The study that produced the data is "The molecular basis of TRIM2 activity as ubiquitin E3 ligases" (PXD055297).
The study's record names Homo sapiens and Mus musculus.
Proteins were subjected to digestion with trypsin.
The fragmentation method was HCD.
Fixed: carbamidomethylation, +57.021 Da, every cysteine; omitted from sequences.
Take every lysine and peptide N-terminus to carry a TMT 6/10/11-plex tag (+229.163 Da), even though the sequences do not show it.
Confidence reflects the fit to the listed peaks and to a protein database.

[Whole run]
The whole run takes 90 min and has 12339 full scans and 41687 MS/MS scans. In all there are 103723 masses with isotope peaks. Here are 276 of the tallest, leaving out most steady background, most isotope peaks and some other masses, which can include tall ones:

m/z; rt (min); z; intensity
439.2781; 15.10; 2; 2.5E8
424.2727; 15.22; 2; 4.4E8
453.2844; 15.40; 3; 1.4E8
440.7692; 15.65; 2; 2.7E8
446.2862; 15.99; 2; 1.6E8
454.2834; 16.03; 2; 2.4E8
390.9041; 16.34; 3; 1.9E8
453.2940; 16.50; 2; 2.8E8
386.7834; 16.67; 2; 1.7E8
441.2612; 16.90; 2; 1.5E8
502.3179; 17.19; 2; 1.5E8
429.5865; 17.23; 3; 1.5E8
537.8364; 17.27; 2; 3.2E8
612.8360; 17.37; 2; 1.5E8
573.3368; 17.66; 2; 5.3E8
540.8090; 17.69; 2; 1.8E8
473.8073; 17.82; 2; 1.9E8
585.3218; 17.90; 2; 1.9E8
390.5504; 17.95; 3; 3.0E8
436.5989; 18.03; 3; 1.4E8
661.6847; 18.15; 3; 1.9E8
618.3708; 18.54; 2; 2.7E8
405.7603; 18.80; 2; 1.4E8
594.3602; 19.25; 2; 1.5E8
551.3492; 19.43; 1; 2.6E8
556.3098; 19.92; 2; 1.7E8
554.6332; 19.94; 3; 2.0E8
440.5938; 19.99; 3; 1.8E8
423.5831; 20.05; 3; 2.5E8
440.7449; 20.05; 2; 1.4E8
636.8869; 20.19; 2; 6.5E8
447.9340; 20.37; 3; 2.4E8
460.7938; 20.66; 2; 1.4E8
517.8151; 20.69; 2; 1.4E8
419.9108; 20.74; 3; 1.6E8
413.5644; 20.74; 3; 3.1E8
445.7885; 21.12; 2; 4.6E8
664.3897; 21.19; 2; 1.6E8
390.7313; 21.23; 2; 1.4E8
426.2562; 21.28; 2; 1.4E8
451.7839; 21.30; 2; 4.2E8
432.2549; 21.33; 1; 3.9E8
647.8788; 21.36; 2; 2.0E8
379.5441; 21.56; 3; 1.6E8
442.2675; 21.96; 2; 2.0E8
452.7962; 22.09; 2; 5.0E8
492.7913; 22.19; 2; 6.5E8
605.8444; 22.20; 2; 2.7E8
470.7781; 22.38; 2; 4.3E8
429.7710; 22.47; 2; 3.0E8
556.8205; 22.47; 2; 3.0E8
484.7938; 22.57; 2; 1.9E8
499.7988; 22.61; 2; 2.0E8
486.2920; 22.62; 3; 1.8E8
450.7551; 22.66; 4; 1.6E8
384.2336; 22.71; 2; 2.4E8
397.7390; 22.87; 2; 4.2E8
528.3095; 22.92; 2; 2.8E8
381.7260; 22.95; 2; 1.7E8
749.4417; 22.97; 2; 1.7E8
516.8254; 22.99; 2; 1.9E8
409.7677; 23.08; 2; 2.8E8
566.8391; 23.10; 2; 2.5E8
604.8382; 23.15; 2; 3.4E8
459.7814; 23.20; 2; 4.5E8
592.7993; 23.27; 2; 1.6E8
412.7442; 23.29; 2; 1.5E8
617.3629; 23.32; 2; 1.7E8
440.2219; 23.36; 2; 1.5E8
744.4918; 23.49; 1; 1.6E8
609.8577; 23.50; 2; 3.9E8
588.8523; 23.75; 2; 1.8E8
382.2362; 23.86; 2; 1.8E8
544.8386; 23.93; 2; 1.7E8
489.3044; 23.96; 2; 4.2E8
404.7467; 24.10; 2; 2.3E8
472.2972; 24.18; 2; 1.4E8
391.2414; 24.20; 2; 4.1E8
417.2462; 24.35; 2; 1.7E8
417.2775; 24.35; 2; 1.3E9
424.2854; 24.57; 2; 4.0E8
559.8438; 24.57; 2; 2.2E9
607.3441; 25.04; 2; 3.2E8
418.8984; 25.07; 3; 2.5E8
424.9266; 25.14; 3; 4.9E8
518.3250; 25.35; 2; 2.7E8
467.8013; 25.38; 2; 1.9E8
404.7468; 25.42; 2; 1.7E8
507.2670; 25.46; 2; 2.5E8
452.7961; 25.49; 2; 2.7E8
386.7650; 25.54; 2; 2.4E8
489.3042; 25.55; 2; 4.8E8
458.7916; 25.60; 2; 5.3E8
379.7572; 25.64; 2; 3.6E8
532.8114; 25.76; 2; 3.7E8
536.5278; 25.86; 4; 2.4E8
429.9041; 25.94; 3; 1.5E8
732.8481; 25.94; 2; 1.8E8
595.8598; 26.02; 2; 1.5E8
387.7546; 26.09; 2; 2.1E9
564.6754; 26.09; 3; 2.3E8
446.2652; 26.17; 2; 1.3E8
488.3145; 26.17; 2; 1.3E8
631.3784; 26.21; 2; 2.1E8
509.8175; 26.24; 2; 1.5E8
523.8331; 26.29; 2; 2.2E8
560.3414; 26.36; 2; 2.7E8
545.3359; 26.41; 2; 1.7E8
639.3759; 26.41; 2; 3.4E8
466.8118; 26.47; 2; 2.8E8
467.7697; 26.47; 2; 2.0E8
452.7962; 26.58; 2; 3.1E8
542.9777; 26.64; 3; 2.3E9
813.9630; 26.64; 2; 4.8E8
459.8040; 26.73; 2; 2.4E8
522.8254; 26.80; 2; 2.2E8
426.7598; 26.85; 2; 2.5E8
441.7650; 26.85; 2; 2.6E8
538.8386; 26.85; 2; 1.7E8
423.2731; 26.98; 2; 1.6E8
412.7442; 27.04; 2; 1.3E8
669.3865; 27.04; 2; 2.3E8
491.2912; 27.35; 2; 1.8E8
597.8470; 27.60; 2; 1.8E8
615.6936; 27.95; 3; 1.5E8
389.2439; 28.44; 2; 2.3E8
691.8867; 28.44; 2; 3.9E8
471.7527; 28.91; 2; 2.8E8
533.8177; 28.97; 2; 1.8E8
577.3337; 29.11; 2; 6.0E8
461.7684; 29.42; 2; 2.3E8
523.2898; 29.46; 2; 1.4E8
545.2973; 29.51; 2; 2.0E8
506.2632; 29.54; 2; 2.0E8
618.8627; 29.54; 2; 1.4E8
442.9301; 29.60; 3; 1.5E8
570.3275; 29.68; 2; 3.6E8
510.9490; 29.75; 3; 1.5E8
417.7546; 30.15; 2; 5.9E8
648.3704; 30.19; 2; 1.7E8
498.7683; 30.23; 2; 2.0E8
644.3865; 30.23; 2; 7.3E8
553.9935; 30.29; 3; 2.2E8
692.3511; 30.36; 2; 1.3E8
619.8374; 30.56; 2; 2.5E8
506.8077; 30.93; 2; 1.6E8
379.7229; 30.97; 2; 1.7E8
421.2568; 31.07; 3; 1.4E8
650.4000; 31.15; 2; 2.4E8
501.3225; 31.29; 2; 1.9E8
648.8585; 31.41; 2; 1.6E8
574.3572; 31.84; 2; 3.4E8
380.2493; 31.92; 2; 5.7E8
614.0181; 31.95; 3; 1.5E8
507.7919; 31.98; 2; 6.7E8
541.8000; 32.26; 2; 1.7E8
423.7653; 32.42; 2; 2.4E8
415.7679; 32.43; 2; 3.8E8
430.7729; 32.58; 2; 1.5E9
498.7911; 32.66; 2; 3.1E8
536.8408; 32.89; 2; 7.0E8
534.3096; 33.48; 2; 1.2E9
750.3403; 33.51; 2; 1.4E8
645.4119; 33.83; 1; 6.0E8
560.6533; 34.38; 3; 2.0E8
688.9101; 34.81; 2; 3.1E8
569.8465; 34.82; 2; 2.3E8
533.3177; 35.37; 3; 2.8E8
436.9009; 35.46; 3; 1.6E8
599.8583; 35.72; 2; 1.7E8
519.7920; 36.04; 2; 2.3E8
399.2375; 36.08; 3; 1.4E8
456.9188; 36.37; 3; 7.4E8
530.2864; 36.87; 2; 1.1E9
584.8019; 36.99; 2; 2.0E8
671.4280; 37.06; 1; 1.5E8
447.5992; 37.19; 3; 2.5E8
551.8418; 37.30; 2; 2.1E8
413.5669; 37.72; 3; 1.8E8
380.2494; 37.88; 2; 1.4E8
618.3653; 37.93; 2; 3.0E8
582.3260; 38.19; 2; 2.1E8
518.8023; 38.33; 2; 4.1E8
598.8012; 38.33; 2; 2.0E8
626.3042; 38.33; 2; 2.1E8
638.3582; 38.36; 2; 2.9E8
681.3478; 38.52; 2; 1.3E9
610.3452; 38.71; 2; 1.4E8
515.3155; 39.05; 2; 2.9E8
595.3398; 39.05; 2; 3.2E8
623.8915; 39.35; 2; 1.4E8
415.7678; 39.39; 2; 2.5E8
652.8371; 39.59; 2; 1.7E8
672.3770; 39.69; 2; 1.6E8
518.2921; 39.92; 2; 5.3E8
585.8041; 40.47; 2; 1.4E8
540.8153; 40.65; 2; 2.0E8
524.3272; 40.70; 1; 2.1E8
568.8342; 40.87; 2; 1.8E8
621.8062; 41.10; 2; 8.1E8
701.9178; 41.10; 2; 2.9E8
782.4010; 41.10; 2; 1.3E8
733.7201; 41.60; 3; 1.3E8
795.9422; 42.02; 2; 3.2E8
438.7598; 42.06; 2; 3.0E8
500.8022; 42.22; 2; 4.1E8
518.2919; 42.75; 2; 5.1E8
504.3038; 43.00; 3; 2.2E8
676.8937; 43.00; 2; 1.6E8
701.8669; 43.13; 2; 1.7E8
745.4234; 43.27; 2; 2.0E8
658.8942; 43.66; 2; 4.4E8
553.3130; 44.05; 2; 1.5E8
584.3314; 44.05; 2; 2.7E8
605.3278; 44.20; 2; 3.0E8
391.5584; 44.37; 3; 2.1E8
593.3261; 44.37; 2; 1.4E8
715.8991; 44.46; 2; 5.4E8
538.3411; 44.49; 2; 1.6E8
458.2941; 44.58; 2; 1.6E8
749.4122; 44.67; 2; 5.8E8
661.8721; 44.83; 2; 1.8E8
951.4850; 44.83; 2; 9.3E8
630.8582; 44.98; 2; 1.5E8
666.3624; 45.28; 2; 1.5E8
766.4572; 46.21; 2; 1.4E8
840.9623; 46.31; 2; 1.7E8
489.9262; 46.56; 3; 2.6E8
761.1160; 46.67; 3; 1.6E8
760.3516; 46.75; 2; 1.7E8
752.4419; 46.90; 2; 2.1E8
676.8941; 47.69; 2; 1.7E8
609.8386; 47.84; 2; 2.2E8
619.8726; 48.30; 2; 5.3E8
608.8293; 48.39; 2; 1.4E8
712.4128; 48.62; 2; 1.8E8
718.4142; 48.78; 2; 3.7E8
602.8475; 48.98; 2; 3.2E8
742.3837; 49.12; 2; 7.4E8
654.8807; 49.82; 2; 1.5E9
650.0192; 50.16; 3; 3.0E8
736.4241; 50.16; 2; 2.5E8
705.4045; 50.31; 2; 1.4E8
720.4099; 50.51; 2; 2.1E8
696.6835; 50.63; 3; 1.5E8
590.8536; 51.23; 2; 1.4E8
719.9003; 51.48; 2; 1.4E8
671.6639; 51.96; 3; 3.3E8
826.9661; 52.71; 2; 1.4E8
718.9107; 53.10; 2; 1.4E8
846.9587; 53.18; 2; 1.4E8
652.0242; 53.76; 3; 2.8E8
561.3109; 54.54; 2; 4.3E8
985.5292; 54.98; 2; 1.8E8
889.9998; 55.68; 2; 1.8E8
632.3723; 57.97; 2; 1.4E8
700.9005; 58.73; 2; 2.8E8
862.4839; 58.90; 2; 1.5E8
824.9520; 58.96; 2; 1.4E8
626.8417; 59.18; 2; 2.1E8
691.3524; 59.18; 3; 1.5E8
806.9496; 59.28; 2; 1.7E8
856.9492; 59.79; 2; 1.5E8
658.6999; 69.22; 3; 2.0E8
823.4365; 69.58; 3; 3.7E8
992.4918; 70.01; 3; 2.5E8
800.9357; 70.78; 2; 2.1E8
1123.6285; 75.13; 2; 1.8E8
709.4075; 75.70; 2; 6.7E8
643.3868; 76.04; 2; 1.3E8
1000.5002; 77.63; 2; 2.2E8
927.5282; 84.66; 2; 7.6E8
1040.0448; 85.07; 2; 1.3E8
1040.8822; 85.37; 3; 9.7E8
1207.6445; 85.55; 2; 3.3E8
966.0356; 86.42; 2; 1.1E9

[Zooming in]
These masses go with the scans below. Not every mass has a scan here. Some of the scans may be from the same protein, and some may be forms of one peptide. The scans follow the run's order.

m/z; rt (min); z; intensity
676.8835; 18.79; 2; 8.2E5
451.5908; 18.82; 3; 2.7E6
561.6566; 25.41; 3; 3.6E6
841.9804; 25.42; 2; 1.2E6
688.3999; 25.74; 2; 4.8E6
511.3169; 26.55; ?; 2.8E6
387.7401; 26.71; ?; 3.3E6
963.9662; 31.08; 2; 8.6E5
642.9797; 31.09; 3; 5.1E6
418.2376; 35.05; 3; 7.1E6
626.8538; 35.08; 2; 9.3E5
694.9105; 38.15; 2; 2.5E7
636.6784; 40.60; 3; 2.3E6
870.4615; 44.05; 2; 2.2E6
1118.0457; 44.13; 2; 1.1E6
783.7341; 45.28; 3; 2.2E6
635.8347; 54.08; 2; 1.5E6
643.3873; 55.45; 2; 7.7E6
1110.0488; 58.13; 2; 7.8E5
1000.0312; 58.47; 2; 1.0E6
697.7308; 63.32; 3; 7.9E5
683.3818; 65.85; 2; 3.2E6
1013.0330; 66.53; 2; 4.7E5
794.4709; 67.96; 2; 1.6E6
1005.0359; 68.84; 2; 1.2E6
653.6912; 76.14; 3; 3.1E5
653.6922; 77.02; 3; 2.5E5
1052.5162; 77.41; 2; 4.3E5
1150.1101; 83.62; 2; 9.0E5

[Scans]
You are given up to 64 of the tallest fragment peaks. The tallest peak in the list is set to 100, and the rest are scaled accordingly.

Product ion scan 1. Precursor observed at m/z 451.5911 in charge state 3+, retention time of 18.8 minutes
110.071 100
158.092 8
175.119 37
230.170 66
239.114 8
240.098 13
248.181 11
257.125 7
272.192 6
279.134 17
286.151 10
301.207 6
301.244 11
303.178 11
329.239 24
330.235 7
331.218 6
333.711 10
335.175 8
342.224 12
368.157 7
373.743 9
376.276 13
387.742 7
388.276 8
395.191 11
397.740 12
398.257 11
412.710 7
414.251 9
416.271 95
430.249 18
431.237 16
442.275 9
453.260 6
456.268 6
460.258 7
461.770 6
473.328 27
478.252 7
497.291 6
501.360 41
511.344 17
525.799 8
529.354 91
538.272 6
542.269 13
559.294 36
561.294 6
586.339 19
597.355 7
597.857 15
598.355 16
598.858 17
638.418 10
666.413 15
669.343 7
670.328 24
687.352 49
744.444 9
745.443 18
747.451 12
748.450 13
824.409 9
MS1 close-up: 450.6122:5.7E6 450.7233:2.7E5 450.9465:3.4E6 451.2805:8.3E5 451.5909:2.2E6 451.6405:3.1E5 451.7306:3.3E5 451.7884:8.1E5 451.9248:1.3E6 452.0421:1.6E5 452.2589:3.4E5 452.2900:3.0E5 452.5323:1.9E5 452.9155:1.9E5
Explained peaks: 175.12 (y1 +R), 303.18 (y2 +Q), 431.24 (y3 +Q), 559.29 (y4 +Q), 687.35 (y5 +Q), 824.41 (y6 +H), 412.71 (y6^2), 329.24 (b1 +V), 416.27 (b2 +S), 529.35 (b3 +L), 666.41 (b4 +H), 333.71 (b4^2), 397.74 (b5^2 +Q), 461.77 (b6^2 +Q), 525.80 (b7^2 +Q), 158.09 (y1-NH3), 286.15 (y2-NH3), 542.27 (y4-NH3), 670.33 (y5-NH3), 398.26 (b2-H2O), 511.34 (b3-H2O), 453.26 (b6-NH3^2), 301.24 (a1), 388.28 (a2), 501.36 (a3), 638.42 (a4), 257.13 (QQ internal), 110.07 (imm(H)), 230.17 (tag ion)
Ranking:
* VSLHQQQQR (confidence 99%)

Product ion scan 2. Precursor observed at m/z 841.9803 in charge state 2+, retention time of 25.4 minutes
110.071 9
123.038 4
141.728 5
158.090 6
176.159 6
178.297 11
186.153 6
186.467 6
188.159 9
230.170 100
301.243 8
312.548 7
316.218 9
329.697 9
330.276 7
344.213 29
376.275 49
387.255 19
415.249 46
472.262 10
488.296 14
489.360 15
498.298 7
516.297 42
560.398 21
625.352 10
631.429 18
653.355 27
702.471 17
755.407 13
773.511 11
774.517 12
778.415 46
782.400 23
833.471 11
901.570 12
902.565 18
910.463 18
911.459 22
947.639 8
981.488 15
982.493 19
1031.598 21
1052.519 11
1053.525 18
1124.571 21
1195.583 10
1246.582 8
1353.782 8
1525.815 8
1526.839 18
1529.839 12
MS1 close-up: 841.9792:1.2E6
Explained peaks: 376.28 (y1 +K), 489.36 (y2 +L), 560.40 (y3 +A), 631.43 (y4 +A), 702.47 (y5 +A), 773.51 (y6 +A), 387.26 (y6^2), 901.57 (y7 +Q), 344.21 (b1 +N), 415.25 (b2 +A), 516.30 (b3 +T), 653.36 (b4 +H), 782.40 (b5 +E), 910.46 (b6 +Q), 981.49 (b7 +A), 1052.52 (b8 +A), 316.22 (a1), 488.30 (a3), 833.47 (p-NH3^2), 110.07 (imm(H)), 230.17 (tag ion)
Ranking:
* NATHEQAAAALK (confidence 99%)

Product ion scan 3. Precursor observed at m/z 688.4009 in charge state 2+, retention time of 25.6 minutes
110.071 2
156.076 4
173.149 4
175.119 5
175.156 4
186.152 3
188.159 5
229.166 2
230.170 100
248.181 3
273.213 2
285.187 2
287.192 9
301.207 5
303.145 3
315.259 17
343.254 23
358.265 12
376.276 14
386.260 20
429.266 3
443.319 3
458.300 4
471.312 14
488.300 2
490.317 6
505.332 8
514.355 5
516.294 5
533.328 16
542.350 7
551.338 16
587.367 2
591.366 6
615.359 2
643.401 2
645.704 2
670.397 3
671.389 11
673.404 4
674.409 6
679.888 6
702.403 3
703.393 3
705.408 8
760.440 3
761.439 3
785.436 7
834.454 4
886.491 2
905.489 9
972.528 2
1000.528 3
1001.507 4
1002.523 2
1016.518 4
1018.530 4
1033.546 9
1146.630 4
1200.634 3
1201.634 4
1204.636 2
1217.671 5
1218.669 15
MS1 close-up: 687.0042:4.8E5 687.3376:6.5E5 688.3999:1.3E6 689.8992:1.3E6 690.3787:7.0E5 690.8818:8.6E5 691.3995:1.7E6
Explained peaks: 376.28 (y1 +K), 490.32 (y2 +N), 591.37 (y3 +T), 705.41 (y4 +N), 834.45 (y5 +E), 905.49 (y6 +A), 1033.55 (y7 +Q), 343.25 (b1 +I), 471.31 (b2 +Q), 542.35 (b3 +A), 671.39 (b4 +E), 785.44 (b5 +N), 886.49 (b6 +T), 1000.53 (b7 +N), 358.27 (y1-H2O), 1016.52 (y7-NH3), 315.26 (a1), 443.32 (a2), 514.36 (a3), 643.40 (a4), 972.53 (a7), 679.89 (p-NH3^2), 230.17 (tag ion)
Ranking:
* IQAENTNK (confidence 99%)

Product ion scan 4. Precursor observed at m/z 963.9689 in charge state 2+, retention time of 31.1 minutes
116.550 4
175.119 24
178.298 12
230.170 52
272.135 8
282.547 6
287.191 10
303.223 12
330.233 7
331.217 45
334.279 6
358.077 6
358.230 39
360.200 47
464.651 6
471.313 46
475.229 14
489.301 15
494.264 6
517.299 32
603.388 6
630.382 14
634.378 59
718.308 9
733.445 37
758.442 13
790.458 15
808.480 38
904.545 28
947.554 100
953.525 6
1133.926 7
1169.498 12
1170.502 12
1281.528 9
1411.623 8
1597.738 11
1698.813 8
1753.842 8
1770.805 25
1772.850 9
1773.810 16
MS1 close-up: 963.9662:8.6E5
Explained peaks: 175.12 (y1 +R), 360.20 (y3 +AN), 475.23 (y4 +D), 718.31 (y6 +NE), 1169.50 (y10), 331.22 (b1 +T), 517.30 (b2 +W), 630.38 (b3 +L), 758.44 (b4 +Q), 272.14 (y2-NH3), 303.22 (a1), 489.30 (a2), 230.17 (tag ion), 1170.50 (y10 M+1)
Ranking:
* TWLQGHQENEDANR (confidence 90%)

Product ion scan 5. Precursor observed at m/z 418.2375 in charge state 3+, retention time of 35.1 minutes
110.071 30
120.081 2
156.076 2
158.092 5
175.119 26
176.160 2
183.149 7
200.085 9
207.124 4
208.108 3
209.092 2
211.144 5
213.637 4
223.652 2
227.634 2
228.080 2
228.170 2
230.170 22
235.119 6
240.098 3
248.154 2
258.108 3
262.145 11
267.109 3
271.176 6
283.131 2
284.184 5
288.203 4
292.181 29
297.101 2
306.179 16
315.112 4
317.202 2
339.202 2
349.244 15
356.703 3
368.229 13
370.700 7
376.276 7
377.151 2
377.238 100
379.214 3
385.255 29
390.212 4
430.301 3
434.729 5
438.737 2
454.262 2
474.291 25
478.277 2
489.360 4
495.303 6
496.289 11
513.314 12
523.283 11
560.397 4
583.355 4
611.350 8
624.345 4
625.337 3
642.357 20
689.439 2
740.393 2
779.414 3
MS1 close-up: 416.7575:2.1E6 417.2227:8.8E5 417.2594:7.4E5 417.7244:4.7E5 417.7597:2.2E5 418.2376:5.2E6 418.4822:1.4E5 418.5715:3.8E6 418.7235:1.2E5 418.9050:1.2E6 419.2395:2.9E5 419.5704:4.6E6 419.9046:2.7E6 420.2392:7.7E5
Explained peaks: 175.12 (y1 +R), 288.20 (y2 +L), 385.26 (y3 +P), 513.31 (y4 +Q), 642.36 (y5 +E), 779.41 (y6 +H), 390.21 (y6^2), 438.74 (y7^2 +P), 377.24 (b1 +F), 474.29 (b2 +P), 611.35 (b3 +H), 306.18 (b3^2), 740.39 (b4 +E), 370.70 (b4^2), 434.73 (b5^2 +Q), 158.09 (y1-NH3), 271.18 (y2-NH3), 368.23 (y3-NH3), 495.30 (y4-H2O), 496.29 (y4-NH3), 624.35 (y5-H2O), 349.24 (a1), 583.36 (a3), 183.15 (PL-CO internal), 207.12 (PH-CO internal), 211.14 (PL internal), 235.12 (PH internal), 240.10 (EQ-H2O internal), 258.11 (EQ internal), 267.11 (HE internal), 339.20 (QPL internal), 110.07 (imm(H)), 120.08 (imm(F)), 230.17 (tag ion)
Ranking:
* FPHEQPLR (confidence 99%)

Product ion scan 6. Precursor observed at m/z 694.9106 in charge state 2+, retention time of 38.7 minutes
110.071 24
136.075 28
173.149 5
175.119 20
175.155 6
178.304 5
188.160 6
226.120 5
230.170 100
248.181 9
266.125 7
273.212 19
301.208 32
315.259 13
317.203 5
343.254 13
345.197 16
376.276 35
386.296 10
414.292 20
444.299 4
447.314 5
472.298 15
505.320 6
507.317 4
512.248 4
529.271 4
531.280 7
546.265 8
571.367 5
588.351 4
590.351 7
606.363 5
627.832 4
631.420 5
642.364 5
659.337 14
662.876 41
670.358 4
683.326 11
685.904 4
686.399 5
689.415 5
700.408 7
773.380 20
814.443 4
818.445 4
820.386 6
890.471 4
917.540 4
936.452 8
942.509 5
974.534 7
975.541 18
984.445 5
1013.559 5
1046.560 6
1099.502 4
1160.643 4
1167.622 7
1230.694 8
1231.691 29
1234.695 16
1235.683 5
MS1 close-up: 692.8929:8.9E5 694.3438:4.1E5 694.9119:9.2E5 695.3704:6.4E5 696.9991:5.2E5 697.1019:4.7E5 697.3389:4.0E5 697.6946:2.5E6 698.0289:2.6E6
Explained peaks: 376.28 (y1 +K), 447.31 (y2 +A), 689.42 (y4 +NQ), 1046.56 (y7 +EVE), 343.25 (b1 +L), 472.30 (b2 +E), 571.37 (b3 +V), 700.41 (b4 +E), 814.44 (b5 +N), 942.51 (b6 +Q), 1013.56 (b7 +A), 315.26 (a1), 444.30 (a2), 685.90 (p-H2O^2), 686.40 (p-NH3^2), 230.17 (tag ion)
Ranking:
* LEVENQAK (confidence 99%)

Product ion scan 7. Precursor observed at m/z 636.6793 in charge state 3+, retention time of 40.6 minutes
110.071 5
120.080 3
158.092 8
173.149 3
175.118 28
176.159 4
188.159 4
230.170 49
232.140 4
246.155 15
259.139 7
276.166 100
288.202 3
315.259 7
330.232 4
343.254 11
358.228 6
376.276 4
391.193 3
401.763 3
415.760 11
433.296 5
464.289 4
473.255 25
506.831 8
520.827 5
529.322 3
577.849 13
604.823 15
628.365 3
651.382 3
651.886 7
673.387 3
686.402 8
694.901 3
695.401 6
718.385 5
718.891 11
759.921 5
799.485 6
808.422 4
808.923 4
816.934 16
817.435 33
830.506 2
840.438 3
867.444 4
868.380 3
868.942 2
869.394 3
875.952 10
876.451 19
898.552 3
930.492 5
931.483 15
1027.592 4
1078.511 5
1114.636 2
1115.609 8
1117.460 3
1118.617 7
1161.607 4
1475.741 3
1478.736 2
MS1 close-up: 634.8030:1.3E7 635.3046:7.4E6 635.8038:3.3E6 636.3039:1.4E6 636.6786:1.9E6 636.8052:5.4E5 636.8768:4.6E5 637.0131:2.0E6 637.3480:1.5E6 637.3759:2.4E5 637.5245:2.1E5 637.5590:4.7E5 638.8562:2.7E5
Explained peaks: 175.12 (y1 +R), 276.17 (y2 +T), 391.19 (y3 +D), 868.38 (y7), 1078.51 (y9 +PI), 718.39 (y10^2 +K), 358.23 (b1 +Q), 473.26 (b2 +D), 830.51 (b3 +K), 415.76 (b3^2), 464.29 (b4^2 +P), 520.83 (b5^2 +I), 577.85 (b6^2 +N), 651.38 (b7^2 +F), 694.90 (b8^2 +S), 816.93 (b10^2 +ED), 158.09 (y1-NH3), 259.14 (y2-NH3), 808.42 (b10-NH3^2), 330.23 (a1), 120.08 (imm(F)), 230.17 (tag ion), 808.92 (b10-NH3^2 M+1)
Ranking:
* QDKPINFSEDTR (confidence 99%)

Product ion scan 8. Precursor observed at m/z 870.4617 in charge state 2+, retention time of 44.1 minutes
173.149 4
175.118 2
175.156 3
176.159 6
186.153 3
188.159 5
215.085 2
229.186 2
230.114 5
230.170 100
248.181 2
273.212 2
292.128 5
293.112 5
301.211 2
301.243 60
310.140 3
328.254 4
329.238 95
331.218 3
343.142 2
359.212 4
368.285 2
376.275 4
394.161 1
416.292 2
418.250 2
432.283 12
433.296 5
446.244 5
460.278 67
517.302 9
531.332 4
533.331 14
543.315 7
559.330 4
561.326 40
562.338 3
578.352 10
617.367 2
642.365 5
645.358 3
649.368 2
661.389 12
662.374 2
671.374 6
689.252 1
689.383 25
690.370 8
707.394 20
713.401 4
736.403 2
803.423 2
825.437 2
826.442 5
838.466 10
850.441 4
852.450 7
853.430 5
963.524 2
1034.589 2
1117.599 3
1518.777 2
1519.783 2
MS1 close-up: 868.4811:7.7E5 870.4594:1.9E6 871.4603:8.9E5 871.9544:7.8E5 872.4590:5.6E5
Explained peaks: 376.28 (y1 +K), 433.30 (y2 +G), 562.34 (y3 +E), 649.37 (y4 +S), 736.40 (y5 +S), 850.44 (y6 +N), 963.52 (y7 +L), 359.21 (b1 +E), 446.24 (b2 +S), 559.33 (b3 +L), 1117.60 (y9-CH4SO), 642.37 (b4-CH4SO), 713.40 (b5-CH4SO), 331.22 (a1), 418.25 (a2), 531.33 (a3), 838.47 (p-CH4SO^2), 230.17 (tag ion)
Ranking:
* ESLM(ox)ALNSSEGK (confidence 90%)

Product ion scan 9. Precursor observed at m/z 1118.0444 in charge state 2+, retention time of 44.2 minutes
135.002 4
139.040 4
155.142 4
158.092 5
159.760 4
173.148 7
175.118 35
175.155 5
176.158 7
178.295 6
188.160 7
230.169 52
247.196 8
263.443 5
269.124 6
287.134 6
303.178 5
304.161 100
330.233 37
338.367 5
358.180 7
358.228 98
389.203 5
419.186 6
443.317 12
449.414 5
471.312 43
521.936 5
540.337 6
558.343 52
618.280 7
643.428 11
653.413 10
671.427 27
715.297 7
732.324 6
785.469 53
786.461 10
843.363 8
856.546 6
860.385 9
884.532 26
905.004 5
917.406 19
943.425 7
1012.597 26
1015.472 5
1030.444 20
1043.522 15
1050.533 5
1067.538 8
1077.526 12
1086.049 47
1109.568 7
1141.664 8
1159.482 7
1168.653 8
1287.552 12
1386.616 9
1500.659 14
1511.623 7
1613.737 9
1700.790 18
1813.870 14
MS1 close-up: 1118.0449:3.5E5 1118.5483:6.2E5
Explained peaks: 175.12 (y1 +R), 304.16 (y2 +E), 419.19 (y3 +D), 618.28 (y5 +AQ), 732.32 (y6 +N), 860.39 (y7 +Q), 358.23 (b1 +Q), 471.31 (b2 +L), 558.34 (b3 +S), 671.43 (b4 +L), 785.47 (b5 +N), 884.53 (b6 +V), 1012.60 (b7 +Q), 158.09 (y1-NH3), 287.13 (y2-NH3), 715.30 (y6-NH3), 843.36 (y7-NH3), 943.43 (y8-CH4SO), 1287.55 (y11-CH4SO), 1386.62 (y12-CH4SO), 1500.66 (y13-CH4SO), 1613.74 (y14-CH4SO), 1813.87 (y16-CH4SO), 540.34 (b3-H2O), 653.41 (b4-H2O), 330.23 (a1), 443.32 (a2), 643.43 (a4), 856.55 (a6), 1086.05 (p-CH4SO^2), 230.17 (tag ion)
Ranking:
* QLSLNVQESM(ox)QNAQDER (confidence 99%)

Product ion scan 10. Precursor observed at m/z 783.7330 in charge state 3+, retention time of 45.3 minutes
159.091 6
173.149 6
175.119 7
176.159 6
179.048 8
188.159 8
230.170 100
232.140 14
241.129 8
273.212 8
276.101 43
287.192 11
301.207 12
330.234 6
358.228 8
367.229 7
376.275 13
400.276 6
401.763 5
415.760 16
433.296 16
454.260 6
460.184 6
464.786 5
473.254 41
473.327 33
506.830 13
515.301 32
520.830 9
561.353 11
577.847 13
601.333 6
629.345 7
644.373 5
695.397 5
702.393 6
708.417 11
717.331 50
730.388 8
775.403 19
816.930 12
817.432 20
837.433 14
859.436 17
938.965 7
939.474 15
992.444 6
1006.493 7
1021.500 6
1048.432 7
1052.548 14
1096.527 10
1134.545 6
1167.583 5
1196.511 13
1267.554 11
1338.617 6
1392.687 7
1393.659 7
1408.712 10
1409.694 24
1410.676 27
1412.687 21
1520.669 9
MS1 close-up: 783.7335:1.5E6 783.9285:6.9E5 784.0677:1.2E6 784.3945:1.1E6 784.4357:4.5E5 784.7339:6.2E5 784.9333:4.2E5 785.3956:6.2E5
Relative to scan 7, this peptide measures about 441.16 Da heavier. The peaks in common include that scan's b1, b2, b3^2, b5^2, b6^2 and b10^2. Moved by the same mass, divided by the ion's charge: scan 7's y2 to 717.33 (y6 here), y10^2 to 938.97 (y14^2 here).
Explained peaks: 179.05 (y1 +C), 276.10 (y2 +P), 460.18 (y4 +PS), 717.33 (y6 +TR), 1048.43 (y9 +SED), 938.97 (y14^2), 358.23 (b1 +Q), 473.25 (b2 +D), 415.76 (b3^2 +K), 520.83 (b5^2 +PI), 577.85 (b6^2 +N), 816.93 (b10^2), 330.23 (a1), 230.17 (tag ion), 817.43 (b10^2 M+1)
Ranking:
* QDKPINFSEDTRPSPC (confidence 99%)

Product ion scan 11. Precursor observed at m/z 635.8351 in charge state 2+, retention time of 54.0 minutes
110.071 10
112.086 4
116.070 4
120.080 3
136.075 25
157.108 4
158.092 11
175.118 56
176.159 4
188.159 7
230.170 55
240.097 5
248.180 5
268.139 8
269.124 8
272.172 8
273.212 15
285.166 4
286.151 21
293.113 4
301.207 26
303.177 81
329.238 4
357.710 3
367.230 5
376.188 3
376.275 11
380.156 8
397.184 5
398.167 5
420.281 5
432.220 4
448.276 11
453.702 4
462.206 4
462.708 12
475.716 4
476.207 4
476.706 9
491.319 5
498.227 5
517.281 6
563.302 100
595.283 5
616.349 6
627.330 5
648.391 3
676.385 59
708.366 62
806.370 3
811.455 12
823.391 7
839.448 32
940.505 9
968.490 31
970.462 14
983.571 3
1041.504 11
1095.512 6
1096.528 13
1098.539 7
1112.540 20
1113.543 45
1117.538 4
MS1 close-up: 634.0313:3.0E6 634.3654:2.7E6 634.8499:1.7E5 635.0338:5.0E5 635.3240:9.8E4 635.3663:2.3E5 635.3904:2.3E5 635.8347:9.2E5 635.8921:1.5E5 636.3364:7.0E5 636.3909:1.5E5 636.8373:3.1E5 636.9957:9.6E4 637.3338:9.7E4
Explained peaks: 175.12 (y1 +R), 303.18 (y2 +Q), 432.22 (y3 +E), 595.28 (y4 +Y), 708.37 (y5 +L), 823.39 (y6 +D), 970.46 (y7 +F), 301.21 (b1 +A), 448.28 (b2 +F), 563.30 (b3 +D), 676.39 (b4 +L), 839.45 (b5 +Y), 968.49 (b6 +E), 157.11 (y1-H2O), 158.09 (y1-NH3), 285.17 (y2-H2O), 286.15 (y2-NH3), 806.37 (y6-NH3), 273.21 (a1), 420.28 (a2), 648.39 (a4), 811.46 (a5), 293.11 (YE internal), 376.19 (FDL internal), 112.09 (imm(R-NH3)), 120.08 (imm(F)), 136.08 (imm(Y)), 230.17 (tag ion)
Ranking:
* AFDLYEQR (confidence 99%)

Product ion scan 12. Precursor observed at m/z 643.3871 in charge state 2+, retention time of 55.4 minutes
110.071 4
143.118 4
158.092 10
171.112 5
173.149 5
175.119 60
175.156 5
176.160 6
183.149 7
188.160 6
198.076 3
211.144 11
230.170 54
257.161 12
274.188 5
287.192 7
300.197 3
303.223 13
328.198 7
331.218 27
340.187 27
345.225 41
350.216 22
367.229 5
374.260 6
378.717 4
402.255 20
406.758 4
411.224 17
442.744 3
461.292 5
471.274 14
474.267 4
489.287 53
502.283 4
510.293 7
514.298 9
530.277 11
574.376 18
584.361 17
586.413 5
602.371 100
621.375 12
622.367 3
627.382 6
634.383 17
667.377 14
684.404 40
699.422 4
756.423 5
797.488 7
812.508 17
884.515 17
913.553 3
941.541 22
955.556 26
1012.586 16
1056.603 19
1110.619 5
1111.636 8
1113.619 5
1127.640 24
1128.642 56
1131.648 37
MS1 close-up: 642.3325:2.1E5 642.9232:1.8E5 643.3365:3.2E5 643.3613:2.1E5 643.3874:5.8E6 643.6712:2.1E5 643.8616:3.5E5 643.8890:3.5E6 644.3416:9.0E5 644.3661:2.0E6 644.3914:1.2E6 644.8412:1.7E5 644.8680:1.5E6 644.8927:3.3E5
Explained peaks: 175.12 (y1 +R), 274.19 (y2 +V), 345.23 (y3 +A), 474.27 (y4 +E), 684.40 (y6 +PL), 797.49 (y7 +I), 884.52 (y8 +S), 955.56 (y9 +A), 331.22 (b1 +T), 402.26 (b2 +A), 489.29 (b3 +S), 602.37 (b4 +I), 699.42 (b5 +P), 812.51 (b6 +L), 941.54 (b7 +E), 1012.59 (b8 +A), 158.09 (y1-NH3), 257.16 (y2-NH3), 328.20 (y3-NH3), 667.38 (y6-NH3), 471.27 (b3-H2O), 584.36 (b4-H2O), 303.22 (a1), 374.26 (a2), 461.29 (a3), 574.38 (a4), 913.55 (a7), 634.38 (p-H2O^2), 143.12 (AV-CO internal), 171.11 (AV internal), 183.15 (IP-CO internal), 211.14 (IP internal), 340.19 (PLE internal), 411.22 (PLEA internal), 510.29 (PLEAV internal), 230.17 (tag ion)
Ranking:
* TASIPLEAVR (confidence 99%)

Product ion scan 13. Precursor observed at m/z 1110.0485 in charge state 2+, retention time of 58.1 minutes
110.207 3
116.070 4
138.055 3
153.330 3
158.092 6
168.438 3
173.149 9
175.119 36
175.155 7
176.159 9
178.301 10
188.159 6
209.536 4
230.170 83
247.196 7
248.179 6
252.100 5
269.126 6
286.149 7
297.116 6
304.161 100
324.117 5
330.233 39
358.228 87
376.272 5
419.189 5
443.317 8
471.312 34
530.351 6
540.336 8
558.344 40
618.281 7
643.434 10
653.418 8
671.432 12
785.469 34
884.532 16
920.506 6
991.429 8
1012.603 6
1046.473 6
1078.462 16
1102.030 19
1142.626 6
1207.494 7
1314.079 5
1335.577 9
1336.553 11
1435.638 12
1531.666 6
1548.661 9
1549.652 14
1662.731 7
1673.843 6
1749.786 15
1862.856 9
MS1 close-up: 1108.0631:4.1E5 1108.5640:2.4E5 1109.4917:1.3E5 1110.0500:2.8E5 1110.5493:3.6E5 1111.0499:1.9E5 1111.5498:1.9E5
Relative to scan 9, the neutral mass is about 15.99 Da lighter. The peaks in common include scan 9's b4, b5, b6, b7, y1, y2, y3 and y5.
Explained peaks: 175.12 (y1 +R), 304.16 (y2 +E), 419.19 (y3 +D), 618.28 (y5 +AQ), 991.43 (y8 +MQN), 1078.46 (y9 +S), 1207.49 (y10 +E), 1335.58 (y11 +Q), 1548.66 (y13 +NV), 358.23 (b1 +Q), 471.31 (b2 +L), 558.34 (b3 +S), 671.43 (b4 +L), 785.47 (b5 +N), 884.53 (b6 +V), 1012.60 (b7 +Q), 158.09 (y1-NH3), 286.15 (y2-H2O), 1531.67 (y13-NH3), 540.34 (b3-H2O), 653.42 (b4-H2O), 330.23 (a1), 443.32 (a2), 530.35 (a3), 643.43 (a4), 230.17 (tag ion), 1549.65 (y13 M+1)
Ranking:
* QLSLNVQESMQNAQDER (confidence 99%)

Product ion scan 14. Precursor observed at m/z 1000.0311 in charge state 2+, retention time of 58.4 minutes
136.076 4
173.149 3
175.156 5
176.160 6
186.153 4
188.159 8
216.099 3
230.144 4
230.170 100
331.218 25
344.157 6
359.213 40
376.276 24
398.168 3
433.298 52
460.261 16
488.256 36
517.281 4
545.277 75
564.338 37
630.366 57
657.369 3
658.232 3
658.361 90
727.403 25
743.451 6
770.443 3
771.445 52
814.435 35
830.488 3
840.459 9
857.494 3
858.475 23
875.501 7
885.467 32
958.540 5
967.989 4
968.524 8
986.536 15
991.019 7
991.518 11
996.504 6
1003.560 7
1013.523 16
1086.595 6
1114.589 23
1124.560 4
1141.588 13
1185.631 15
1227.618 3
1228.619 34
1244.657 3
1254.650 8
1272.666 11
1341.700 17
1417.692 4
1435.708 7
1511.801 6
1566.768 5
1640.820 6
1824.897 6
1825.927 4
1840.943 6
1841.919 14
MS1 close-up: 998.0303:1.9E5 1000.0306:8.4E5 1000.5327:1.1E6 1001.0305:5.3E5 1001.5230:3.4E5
Explained peaks: 376.28 (y1 +K), 433.30 (y2 +G), 564.34 (y3 +M), 727.40 (y4 +Y), 814.44 (y5 +S), 885.47 (y6 +A), 1013.52 (y7 +Q), 1141.59 (y8 +Q), 1228.62 (y9 +S), 1341.70 (y10 +I), 1511.80 (y12 +GI), 359.21 (b1 +E), 488.26 (b2 +E), 545.28 (b3 +G), 658.36 (b4 +I), 771.45 (b5 +I), 858.48 (b6 +S), 986.54 (b7 +Q), 1114.59 (b8 +Q), 1185.63 (b9 +A), 1272.67 (b10 +S), 1566.77 (b12 +YM), 996.50 (y7-NH3), 1124.56 (y8-NH3), 840.46 (b6-H2O), 968.52 (b7-H2O), 1254.65 (b10-H2O), 331.22 (a1), 460.26 (a2), 517.28 (a3), 630.37 (a4), 743.45 (a5), 958.54 (a7), 1086.60 (a8), 991.02 (p-H2O^2), 991.52 (p-NH3^2), 216.10 (SQ internal), 344.16 (SQQ internal), 136.08 (imm(Y)), 230.17 (tag ion)
Ranking:
* EEGIISQQASYMGK (confidence 99%)

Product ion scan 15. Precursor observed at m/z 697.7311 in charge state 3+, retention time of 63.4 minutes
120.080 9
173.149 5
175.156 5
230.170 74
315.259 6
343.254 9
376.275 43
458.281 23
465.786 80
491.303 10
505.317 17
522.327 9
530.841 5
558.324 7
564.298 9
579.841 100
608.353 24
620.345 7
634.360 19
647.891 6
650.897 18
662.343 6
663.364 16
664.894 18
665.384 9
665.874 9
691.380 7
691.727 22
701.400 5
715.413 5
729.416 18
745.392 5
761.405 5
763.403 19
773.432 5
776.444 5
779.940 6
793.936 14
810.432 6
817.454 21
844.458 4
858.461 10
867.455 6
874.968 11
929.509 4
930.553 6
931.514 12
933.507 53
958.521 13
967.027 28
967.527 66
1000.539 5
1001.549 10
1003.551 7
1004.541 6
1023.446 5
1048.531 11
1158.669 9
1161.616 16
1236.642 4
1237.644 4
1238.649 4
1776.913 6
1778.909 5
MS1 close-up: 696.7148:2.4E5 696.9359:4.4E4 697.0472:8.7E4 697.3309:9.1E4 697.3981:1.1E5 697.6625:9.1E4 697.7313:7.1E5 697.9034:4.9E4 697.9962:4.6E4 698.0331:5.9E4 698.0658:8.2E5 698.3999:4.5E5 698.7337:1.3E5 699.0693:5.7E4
Explained peaks: 376.28 (y1 +K), 505.32 (y2 +E), 634.36 (y3 +E), 763.40 (y4 +E), 933.51 (y6 +GL), 1048.53 (y7 +D), 1161.62 (y8 +L), 817.45 (y10^2 +KD), 874.97 (y11^2 +D), 343.25 (b1 +L), 458.28 (b2 +D), 465.79 (b4^2 +KD), 522.33 (b5^2 +L), 1158.67 (b6 +D), 579.84 (b6^2), 608.35 (b7^2 +G), 664.89 (b8^2 +L), 729.42 (b9^2 +E), 793.94 (b10^2 +E), 858.46 (b11^2 +E), 745.39 (y4-H2O), 315.26 (a1), 691.73 (p-H2O^3), 701.40 (DKDL internal), 230.17 (tag ion)
Ranking:
* LDKDLDGLEEEK (confidence 99%)

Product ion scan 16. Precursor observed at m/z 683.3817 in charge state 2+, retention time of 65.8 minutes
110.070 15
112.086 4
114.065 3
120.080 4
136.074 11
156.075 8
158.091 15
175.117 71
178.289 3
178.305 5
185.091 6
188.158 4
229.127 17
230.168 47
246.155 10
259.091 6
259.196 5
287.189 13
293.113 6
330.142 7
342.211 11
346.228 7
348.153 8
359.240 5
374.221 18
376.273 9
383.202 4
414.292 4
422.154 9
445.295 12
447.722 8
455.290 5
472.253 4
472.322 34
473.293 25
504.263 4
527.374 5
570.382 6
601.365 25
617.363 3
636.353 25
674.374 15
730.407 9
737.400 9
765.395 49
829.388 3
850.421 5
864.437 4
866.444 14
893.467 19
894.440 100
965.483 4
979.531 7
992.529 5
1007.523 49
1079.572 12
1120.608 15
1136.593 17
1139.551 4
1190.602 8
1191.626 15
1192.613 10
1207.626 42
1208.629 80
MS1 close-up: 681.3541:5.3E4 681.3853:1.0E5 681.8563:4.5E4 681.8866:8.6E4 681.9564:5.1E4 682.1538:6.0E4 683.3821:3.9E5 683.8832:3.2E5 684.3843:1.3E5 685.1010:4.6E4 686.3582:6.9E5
Explained peaks: 175.12 (y1 +R), 246.16 (y2 +A), 359.24 (y3 +L), 472.32 (y4 +L), 601.37 (y5 +E), 730.41 (y6 +E), 893.47 (y7 +Y), 992.53 (y8 +V), 1079.57 (y9 +S), 287.19 (b1 +G), 374.22 (b2 +S), 473.29 (b3 +V), 636.35 (b4 +Y), 765.40 (b5 +E), 894.44 (b6 +E), 1007.52 (b7 +L), 1120.61 (b8 +L), 1191.63 (b9 +A), 158.09 (y1-NH3), 229.13 (y2-NH3), 342.21 (y3-NH3), 259.20 (a1), 346.23 (a2), 445.30 (a3), 737.40 (a5), 866.44 (a6), 979.53 (a7), 674.37 (p-H2O^2), 259.09 (EE internal), 293.11 (YE internal), 422.15 (YEE internal), 112.09 (imm(R-NH3)), 136.07 (imm(Y)), 230.17 (tag ion)
Ranking:
* GSVYEELLAR (confidence 99%)

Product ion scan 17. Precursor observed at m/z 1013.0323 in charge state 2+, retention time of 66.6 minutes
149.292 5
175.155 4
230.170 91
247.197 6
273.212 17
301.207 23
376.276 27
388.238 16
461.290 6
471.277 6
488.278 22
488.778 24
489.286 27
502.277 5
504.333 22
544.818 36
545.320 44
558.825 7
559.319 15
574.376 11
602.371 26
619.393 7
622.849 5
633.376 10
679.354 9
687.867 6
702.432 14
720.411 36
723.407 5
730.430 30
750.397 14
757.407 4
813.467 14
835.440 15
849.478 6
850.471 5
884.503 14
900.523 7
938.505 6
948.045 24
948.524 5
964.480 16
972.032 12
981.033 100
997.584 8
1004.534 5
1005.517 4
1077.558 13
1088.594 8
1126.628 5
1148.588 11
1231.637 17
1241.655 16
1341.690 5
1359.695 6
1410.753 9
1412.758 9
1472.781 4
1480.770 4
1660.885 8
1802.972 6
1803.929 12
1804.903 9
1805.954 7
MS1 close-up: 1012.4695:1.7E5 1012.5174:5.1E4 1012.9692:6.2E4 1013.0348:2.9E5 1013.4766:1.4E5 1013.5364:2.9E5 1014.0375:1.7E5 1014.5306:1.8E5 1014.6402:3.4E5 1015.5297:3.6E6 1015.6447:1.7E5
Explained peaks: 376.28 (y1 +K), 504.33 (y2 +Q), 633.38 (y3 +E), 720.41 (y4 +S), 835.44 (y5 +D), 964.48 (y6 +E), 1077.56 (y7 +L), 1148.59 (y8 +A), 301.21 (b1 +A), 388.24 (b2 +S), 489.29 (b3 +T), 602.37 (b4 +L), 730.43 (b5 +Q), 1231.64 (y9-CH4SO), 1359.70 (y10-CH4SO), 1472.78 (y11-CH4SO), 471.28 (b3-H2O), 813.47 (b6-CH4SO), 884.50 (b7-CH4SO), 997.58 (b8-CH4SO), 1126.63 (b9-CH4SO), 1241.66 (b10-CH4SO), 273.21 (a1), 461.29 (a3), 574.38 (a4), 702.43 (a5), 981.03 (p-CH4SO^2), 230.17 (tag ion)
Ranking:
* ASTLQM(ox)ALEDSEQK (confidence 99%)

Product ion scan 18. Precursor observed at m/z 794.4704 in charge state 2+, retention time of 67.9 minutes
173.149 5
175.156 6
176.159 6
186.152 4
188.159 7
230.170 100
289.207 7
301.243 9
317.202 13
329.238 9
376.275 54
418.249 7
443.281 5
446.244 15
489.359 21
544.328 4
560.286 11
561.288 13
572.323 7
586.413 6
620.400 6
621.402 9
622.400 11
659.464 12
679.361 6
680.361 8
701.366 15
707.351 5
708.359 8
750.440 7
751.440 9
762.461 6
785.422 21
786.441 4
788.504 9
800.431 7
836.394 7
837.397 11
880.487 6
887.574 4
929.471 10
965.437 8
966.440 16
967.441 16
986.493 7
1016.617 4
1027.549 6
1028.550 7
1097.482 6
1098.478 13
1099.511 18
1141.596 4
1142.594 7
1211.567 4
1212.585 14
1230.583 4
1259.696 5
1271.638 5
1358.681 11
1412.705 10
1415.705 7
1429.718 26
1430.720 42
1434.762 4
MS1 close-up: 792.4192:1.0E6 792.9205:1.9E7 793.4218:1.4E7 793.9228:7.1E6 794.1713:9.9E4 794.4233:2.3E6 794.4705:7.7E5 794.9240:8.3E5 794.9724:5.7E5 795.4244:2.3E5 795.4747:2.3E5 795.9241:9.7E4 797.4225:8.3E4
Explained peaks: 376.28 (y1 +K), 489.36 (y2 +I), 659.46 (y4 +GL), 788.50 (y5 +E), 887.57 (y6 +V), 1016.62 (y7 +E), 1259.70 (y9 +NE), 329.24 (b1 +V), 443.28 (b2 +N), 572.32 (b3 +E), 701.37 (b4 +E), 800.43 (b5 +V), 929.47 (b6 +E), 986.49 (b7 +G), 301.24 (a1), 544.33 (a3), 230.17 (tag ion)
Ranking:
* VNEEVEGLIK (confidence 99%)
Likely co-fragmented peptide: SENFEEMLK (2+), giving 446.24 (b2), 560.29 (b3), 620.40 (y3), 707.35 (b4), 836.39 (b5), 965.44 (b6)

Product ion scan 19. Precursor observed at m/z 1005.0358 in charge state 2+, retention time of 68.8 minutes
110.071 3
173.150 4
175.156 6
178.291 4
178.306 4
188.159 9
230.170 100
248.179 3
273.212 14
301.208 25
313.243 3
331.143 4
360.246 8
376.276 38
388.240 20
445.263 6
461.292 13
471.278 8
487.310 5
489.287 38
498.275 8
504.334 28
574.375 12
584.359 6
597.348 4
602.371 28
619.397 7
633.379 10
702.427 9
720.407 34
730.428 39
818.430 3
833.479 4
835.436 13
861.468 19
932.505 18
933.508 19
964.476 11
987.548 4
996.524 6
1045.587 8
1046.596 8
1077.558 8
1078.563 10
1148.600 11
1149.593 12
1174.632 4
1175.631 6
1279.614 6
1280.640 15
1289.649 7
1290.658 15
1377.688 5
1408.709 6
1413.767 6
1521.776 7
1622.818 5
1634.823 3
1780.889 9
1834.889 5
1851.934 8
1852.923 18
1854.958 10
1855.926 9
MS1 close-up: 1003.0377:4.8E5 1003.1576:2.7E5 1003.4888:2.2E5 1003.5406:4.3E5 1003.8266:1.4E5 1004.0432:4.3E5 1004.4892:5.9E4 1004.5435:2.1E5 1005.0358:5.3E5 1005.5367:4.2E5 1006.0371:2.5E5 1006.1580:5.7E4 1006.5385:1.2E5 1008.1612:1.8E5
Against scan 17, the neutral mass is about 15.99 Da lighter. The peaks in common include that scan's y1, y2, y3, y4, y5, y6, y7 and y8.
Explained peaks: 376.28 (y1 +K), 504.33 (y2 +Q), 633.38 (y3 +E), 720.41 (y4 +S), 835.44 (y5 +D), 964.48 (y6 +E), 1077.56 (y7 +L), 1148.60 (y8 +A), 301.21 (b1 +A), 388.24 (b2 +S), 489.29 (b3 +T), 602.37 (b4 +L), 730.43 (b5 +Q), 861.47 (b6 +M), 932.51 (b7 +A), 1045.59 (b8 +L), 1174.63 (b9 +E), 1289.65 (b10 +D), 487.31 (y2-NH3), 471.28 (b3-H2O), 584.36 (b4-H2O), 273.21 (a1), 360.25 (a2), 461.29 (a3), 574.38 (a4), 833.48 (a6), 996.52 (p-NH3^2), 331.14 (QMA internal), 230.17 (tag ion), 933.51 (b7 M+1), 1046.60 (b8 M+1), 1078.56 (y7 M+1), 1175.63 (b9 M+1)
Ranking:
* ASTLQMALEDSEQK (confidence 99%)

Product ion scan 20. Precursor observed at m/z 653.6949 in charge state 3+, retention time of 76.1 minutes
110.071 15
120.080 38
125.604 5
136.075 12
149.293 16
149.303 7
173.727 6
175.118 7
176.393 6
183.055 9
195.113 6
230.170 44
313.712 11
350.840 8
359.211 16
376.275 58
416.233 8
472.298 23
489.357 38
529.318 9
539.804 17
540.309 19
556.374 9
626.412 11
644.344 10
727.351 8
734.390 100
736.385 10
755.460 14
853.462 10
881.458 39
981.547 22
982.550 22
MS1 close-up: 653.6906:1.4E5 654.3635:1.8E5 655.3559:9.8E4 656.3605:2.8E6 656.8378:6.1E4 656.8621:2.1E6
Explained peaks: 376.28 (y1 +K), 489.36 (y2 +L), 626.41 (y3 +H), 313.71 (y3^2), 755.46 (y4 +E), 981.55 (y6 +PE), 539.80 (y7^2 +P), 359.21 (b1 +E), 472.30 (b2 +I), 734.39 (b4 +FD), 881.46 (b5 +F), 853.46 (a5), 195.11 (PP internal), 110.07 (imm(H)), 120.08 (imm(F)), 230.17 (tag ion), 540.31 (y7^2 M+1), 982.55 (y6 M+1)
Ranking:
* EIFDFPPEEHLK (confidence 99%)

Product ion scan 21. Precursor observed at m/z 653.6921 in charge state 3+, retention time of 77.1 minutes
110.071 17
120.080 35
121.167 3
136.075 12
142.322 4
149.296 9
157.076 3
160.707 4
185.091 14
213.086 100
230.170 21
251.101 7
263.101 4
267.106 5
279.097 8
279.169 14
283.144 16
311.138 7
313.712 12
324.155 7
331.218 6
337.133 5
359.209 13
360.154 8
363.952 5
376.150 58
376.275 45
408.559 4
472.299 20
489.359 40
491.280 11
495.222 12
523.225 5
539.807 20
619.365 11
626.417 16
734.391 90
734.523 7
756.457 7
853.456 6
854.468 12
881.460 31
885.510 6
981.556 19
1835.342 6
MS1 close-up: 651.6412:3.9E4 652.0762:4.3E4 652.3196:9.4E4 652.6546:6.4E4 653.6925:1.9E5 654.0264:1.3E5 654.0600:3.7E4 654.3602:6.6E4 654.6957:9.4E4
The same precursor as scan 20. Shared peaks include scan 20's b4, b5, y1, y2, y3, y3^2, y6 and y7^2.
Explained peaks: 376.28 (y1 +K), 489.36 (y2 +L), 626.42 (y3 +H), 313.71 (y3^2), 981.56 (y6 +PEE), 491.28 (y6^2), 539.81 (y7^2 +P), 359.21 (b1 +E), 472.30 (b2 +I), 619.37 (b3 +F), 734.39 (b4 +D), 881.46 (b5 +F), 331.22 (a1), 263.10 (FD internal), 267.11 (EH internal), 324.16 (PPE internal), 360.15 (DFP internal), 110.07 (imm(H)), 120.08 (imm(F)), 230.17 (tag ion)
Ranking:
* EIFDFPPEEHLK (confidence 99%)

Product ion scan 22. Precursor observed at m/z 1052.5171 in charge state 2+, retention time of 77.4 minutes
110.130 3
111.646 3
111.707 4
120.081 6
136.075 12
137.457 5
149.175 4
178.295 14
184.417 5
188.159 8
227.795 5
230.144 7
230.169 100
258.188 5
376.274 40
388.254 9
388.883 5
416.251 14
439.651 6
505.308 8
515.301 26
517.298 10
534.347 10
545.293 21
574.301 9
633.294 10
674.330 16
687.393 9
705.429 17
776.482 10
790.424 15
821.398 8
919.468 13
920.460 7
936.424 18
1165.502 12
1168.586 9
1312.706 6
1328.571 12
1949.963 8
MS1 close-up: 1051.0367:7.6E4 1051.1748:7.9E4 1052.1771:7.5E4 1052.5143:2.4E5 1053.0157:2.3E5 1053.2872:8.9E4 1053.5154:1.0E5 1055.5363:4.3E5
Explained peaks: 376.27 (y1 +K), 505.31 (y2 +E), 705.43 (y4 +SL), 776.48 (y5 +A), 1168.59 (y8 +DNY), 416.25 (b1 +W), 545.29 (b2 +E), 674.33 (b3 +E), 821.40 (b4 +F), 936.42 (b5 +D), 1165.50 (b7 +DN), 1328.57 (b8 +Y), 388.25 (a1), 517.30 (a2), 120.08 (imm(F)), 136.08 (imm(Y)), 230.17 (tag ion)
Ranking:
* WEEFDDNYASLEK (confidence 99%)

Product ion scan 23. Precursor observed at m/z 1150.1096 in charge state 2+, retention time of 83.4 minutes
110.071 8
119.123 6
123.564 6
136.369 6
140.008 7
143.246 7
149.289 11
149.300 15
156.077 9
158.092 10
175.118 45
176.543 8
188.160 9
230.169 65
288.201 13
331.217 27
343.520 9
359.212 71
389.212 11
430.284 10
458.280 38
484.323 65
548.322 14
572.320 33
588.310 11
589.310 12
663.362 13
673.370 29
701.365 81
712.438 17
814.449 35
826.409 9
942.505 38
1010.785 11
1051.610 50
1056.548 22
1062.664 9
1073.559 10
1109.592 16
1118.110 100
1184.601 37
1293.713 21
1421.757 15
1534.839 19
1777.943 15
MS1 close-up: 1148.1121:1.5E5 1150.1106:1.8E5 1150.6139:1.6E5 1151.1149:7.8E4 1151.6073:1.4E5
Explained peaks: 175.12 (y1 +R), 288.20 (y2 +L), 548.32 (y4 +IM(ox)), 359.21 (b1 +E), 458.28 (b2 +V), 572.32 (b3 +N), 701.37 (b4 +E), 814.45 (b5 +L), 942.51 (b6 +Q), 1056.55 (b7 +N), 1184.60 (b8 +Q), 158.09 (y1-NH3), 484.32 (y4-CH4SO), 712.44 (y6-CH4SO), 1051.61 (y9-CH4SO), 1293.71 (y11-CH4SO), 1777.94 (y15-CH4SO), 331.22 (a1), 430.28 (a2), 673.37 (a4), 1118.11 (p-CH4SO^2), 230.17 (tag ion)
Ranking:
* EVNELQNQPLELDIM(ox)LR (confidence 99%)

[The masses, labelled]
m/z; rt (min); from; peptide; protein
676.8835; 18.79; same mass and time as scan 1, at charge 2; VSLHQQQQR; Syne2
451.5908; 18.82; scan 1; VSLHQQQQR; Syne2
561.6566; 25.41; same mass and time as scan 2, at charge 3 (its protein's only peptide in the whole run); NATHEQAAAALK; Dlg3 (rests on one peptide)
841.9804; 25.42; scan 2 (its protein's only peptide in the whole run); NATHEQAAAALK; Dlg3 (rests on one peptide)
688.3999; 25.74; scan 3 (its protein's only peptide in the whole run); IQAENTNK; Bcap29 (rests on one peptide)
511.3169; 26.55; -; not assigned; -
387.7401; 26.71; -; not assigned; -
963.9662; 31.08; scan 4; TWLQGHQENEDANR; Syne2
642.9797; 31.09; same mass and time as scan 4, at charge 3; TWLQGHQENEDANR; Syne2
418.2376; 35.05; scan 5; FPHEQPLR; Mrpl38
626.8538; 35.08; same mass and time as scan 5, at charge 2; FPHEQPLR; Mrpl38
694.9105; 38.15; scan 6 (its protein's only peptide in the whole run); LEVENQAK; Cog5 (rests on one peptide)
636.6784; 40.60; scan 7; QDKPINFSEDTR; Mrpl38
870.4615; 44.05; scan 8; ESLM(ox)ALNSSEGK; Syne2
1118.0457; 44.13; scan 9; QLSLNVQESM(ox)QNAQDER; Syne2
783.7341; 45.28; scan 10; QDKPINFSEDTRPSPC; Mrpl38
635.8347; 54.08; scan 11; AFDLYEQR; Tlk1
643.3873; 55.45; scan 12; TASIPLEAVR; Mrpl38
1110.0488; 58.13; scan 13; QLSLNVQESMQNAQDER; Syne2
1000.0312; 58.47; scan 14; EEGIISQQASYMGK; Syne2
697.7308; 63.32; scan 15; LDKDLDGLEEEK; Syne2
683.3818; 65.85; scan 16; GSVYEELLAR; Syne2
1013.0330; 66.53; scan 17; ASTLQM(ox)ALEDSEQK; Syne2
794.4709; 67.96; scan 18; VNEEVEGLIK; Syne2
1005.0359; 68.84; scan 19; ASTLQMALEDSEQK; Syne2
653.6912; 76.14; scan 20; EIFDFPPEEHLK; Syne2
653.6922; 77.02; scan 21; EIFDFPPEEHLK; Syne2
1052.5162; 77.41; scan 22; WEEFDDNYASLEK; Syne2
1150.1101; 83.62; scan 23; EVNELQNQPLELDIM(ox)LR; Syne2

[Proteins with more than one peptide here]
- Scans 1, 4, 8, 9, 13, 14, 15, 16, 17, 18, 19, 20, 21, 22 and 23: 12 peptides of Nesprin-2 (Syne2, Q6ZWQ0). These scans cover residues 727-736, 773-782, 1463-1474, 1544-1557, 2052-2063, 2408-2441, 2630-2638, 3814-3827, 3907-3918, 4396-4409 and 4826-4838 of its 6874 residues.
- Scans 5, 7, 10 and 12: 4 peptides of Large ribosomal subunit protein mL38 (Mrpl38, Q8K2M0). These scans cover residues 127-136, 275-290 and 357-364 of its 380 residues.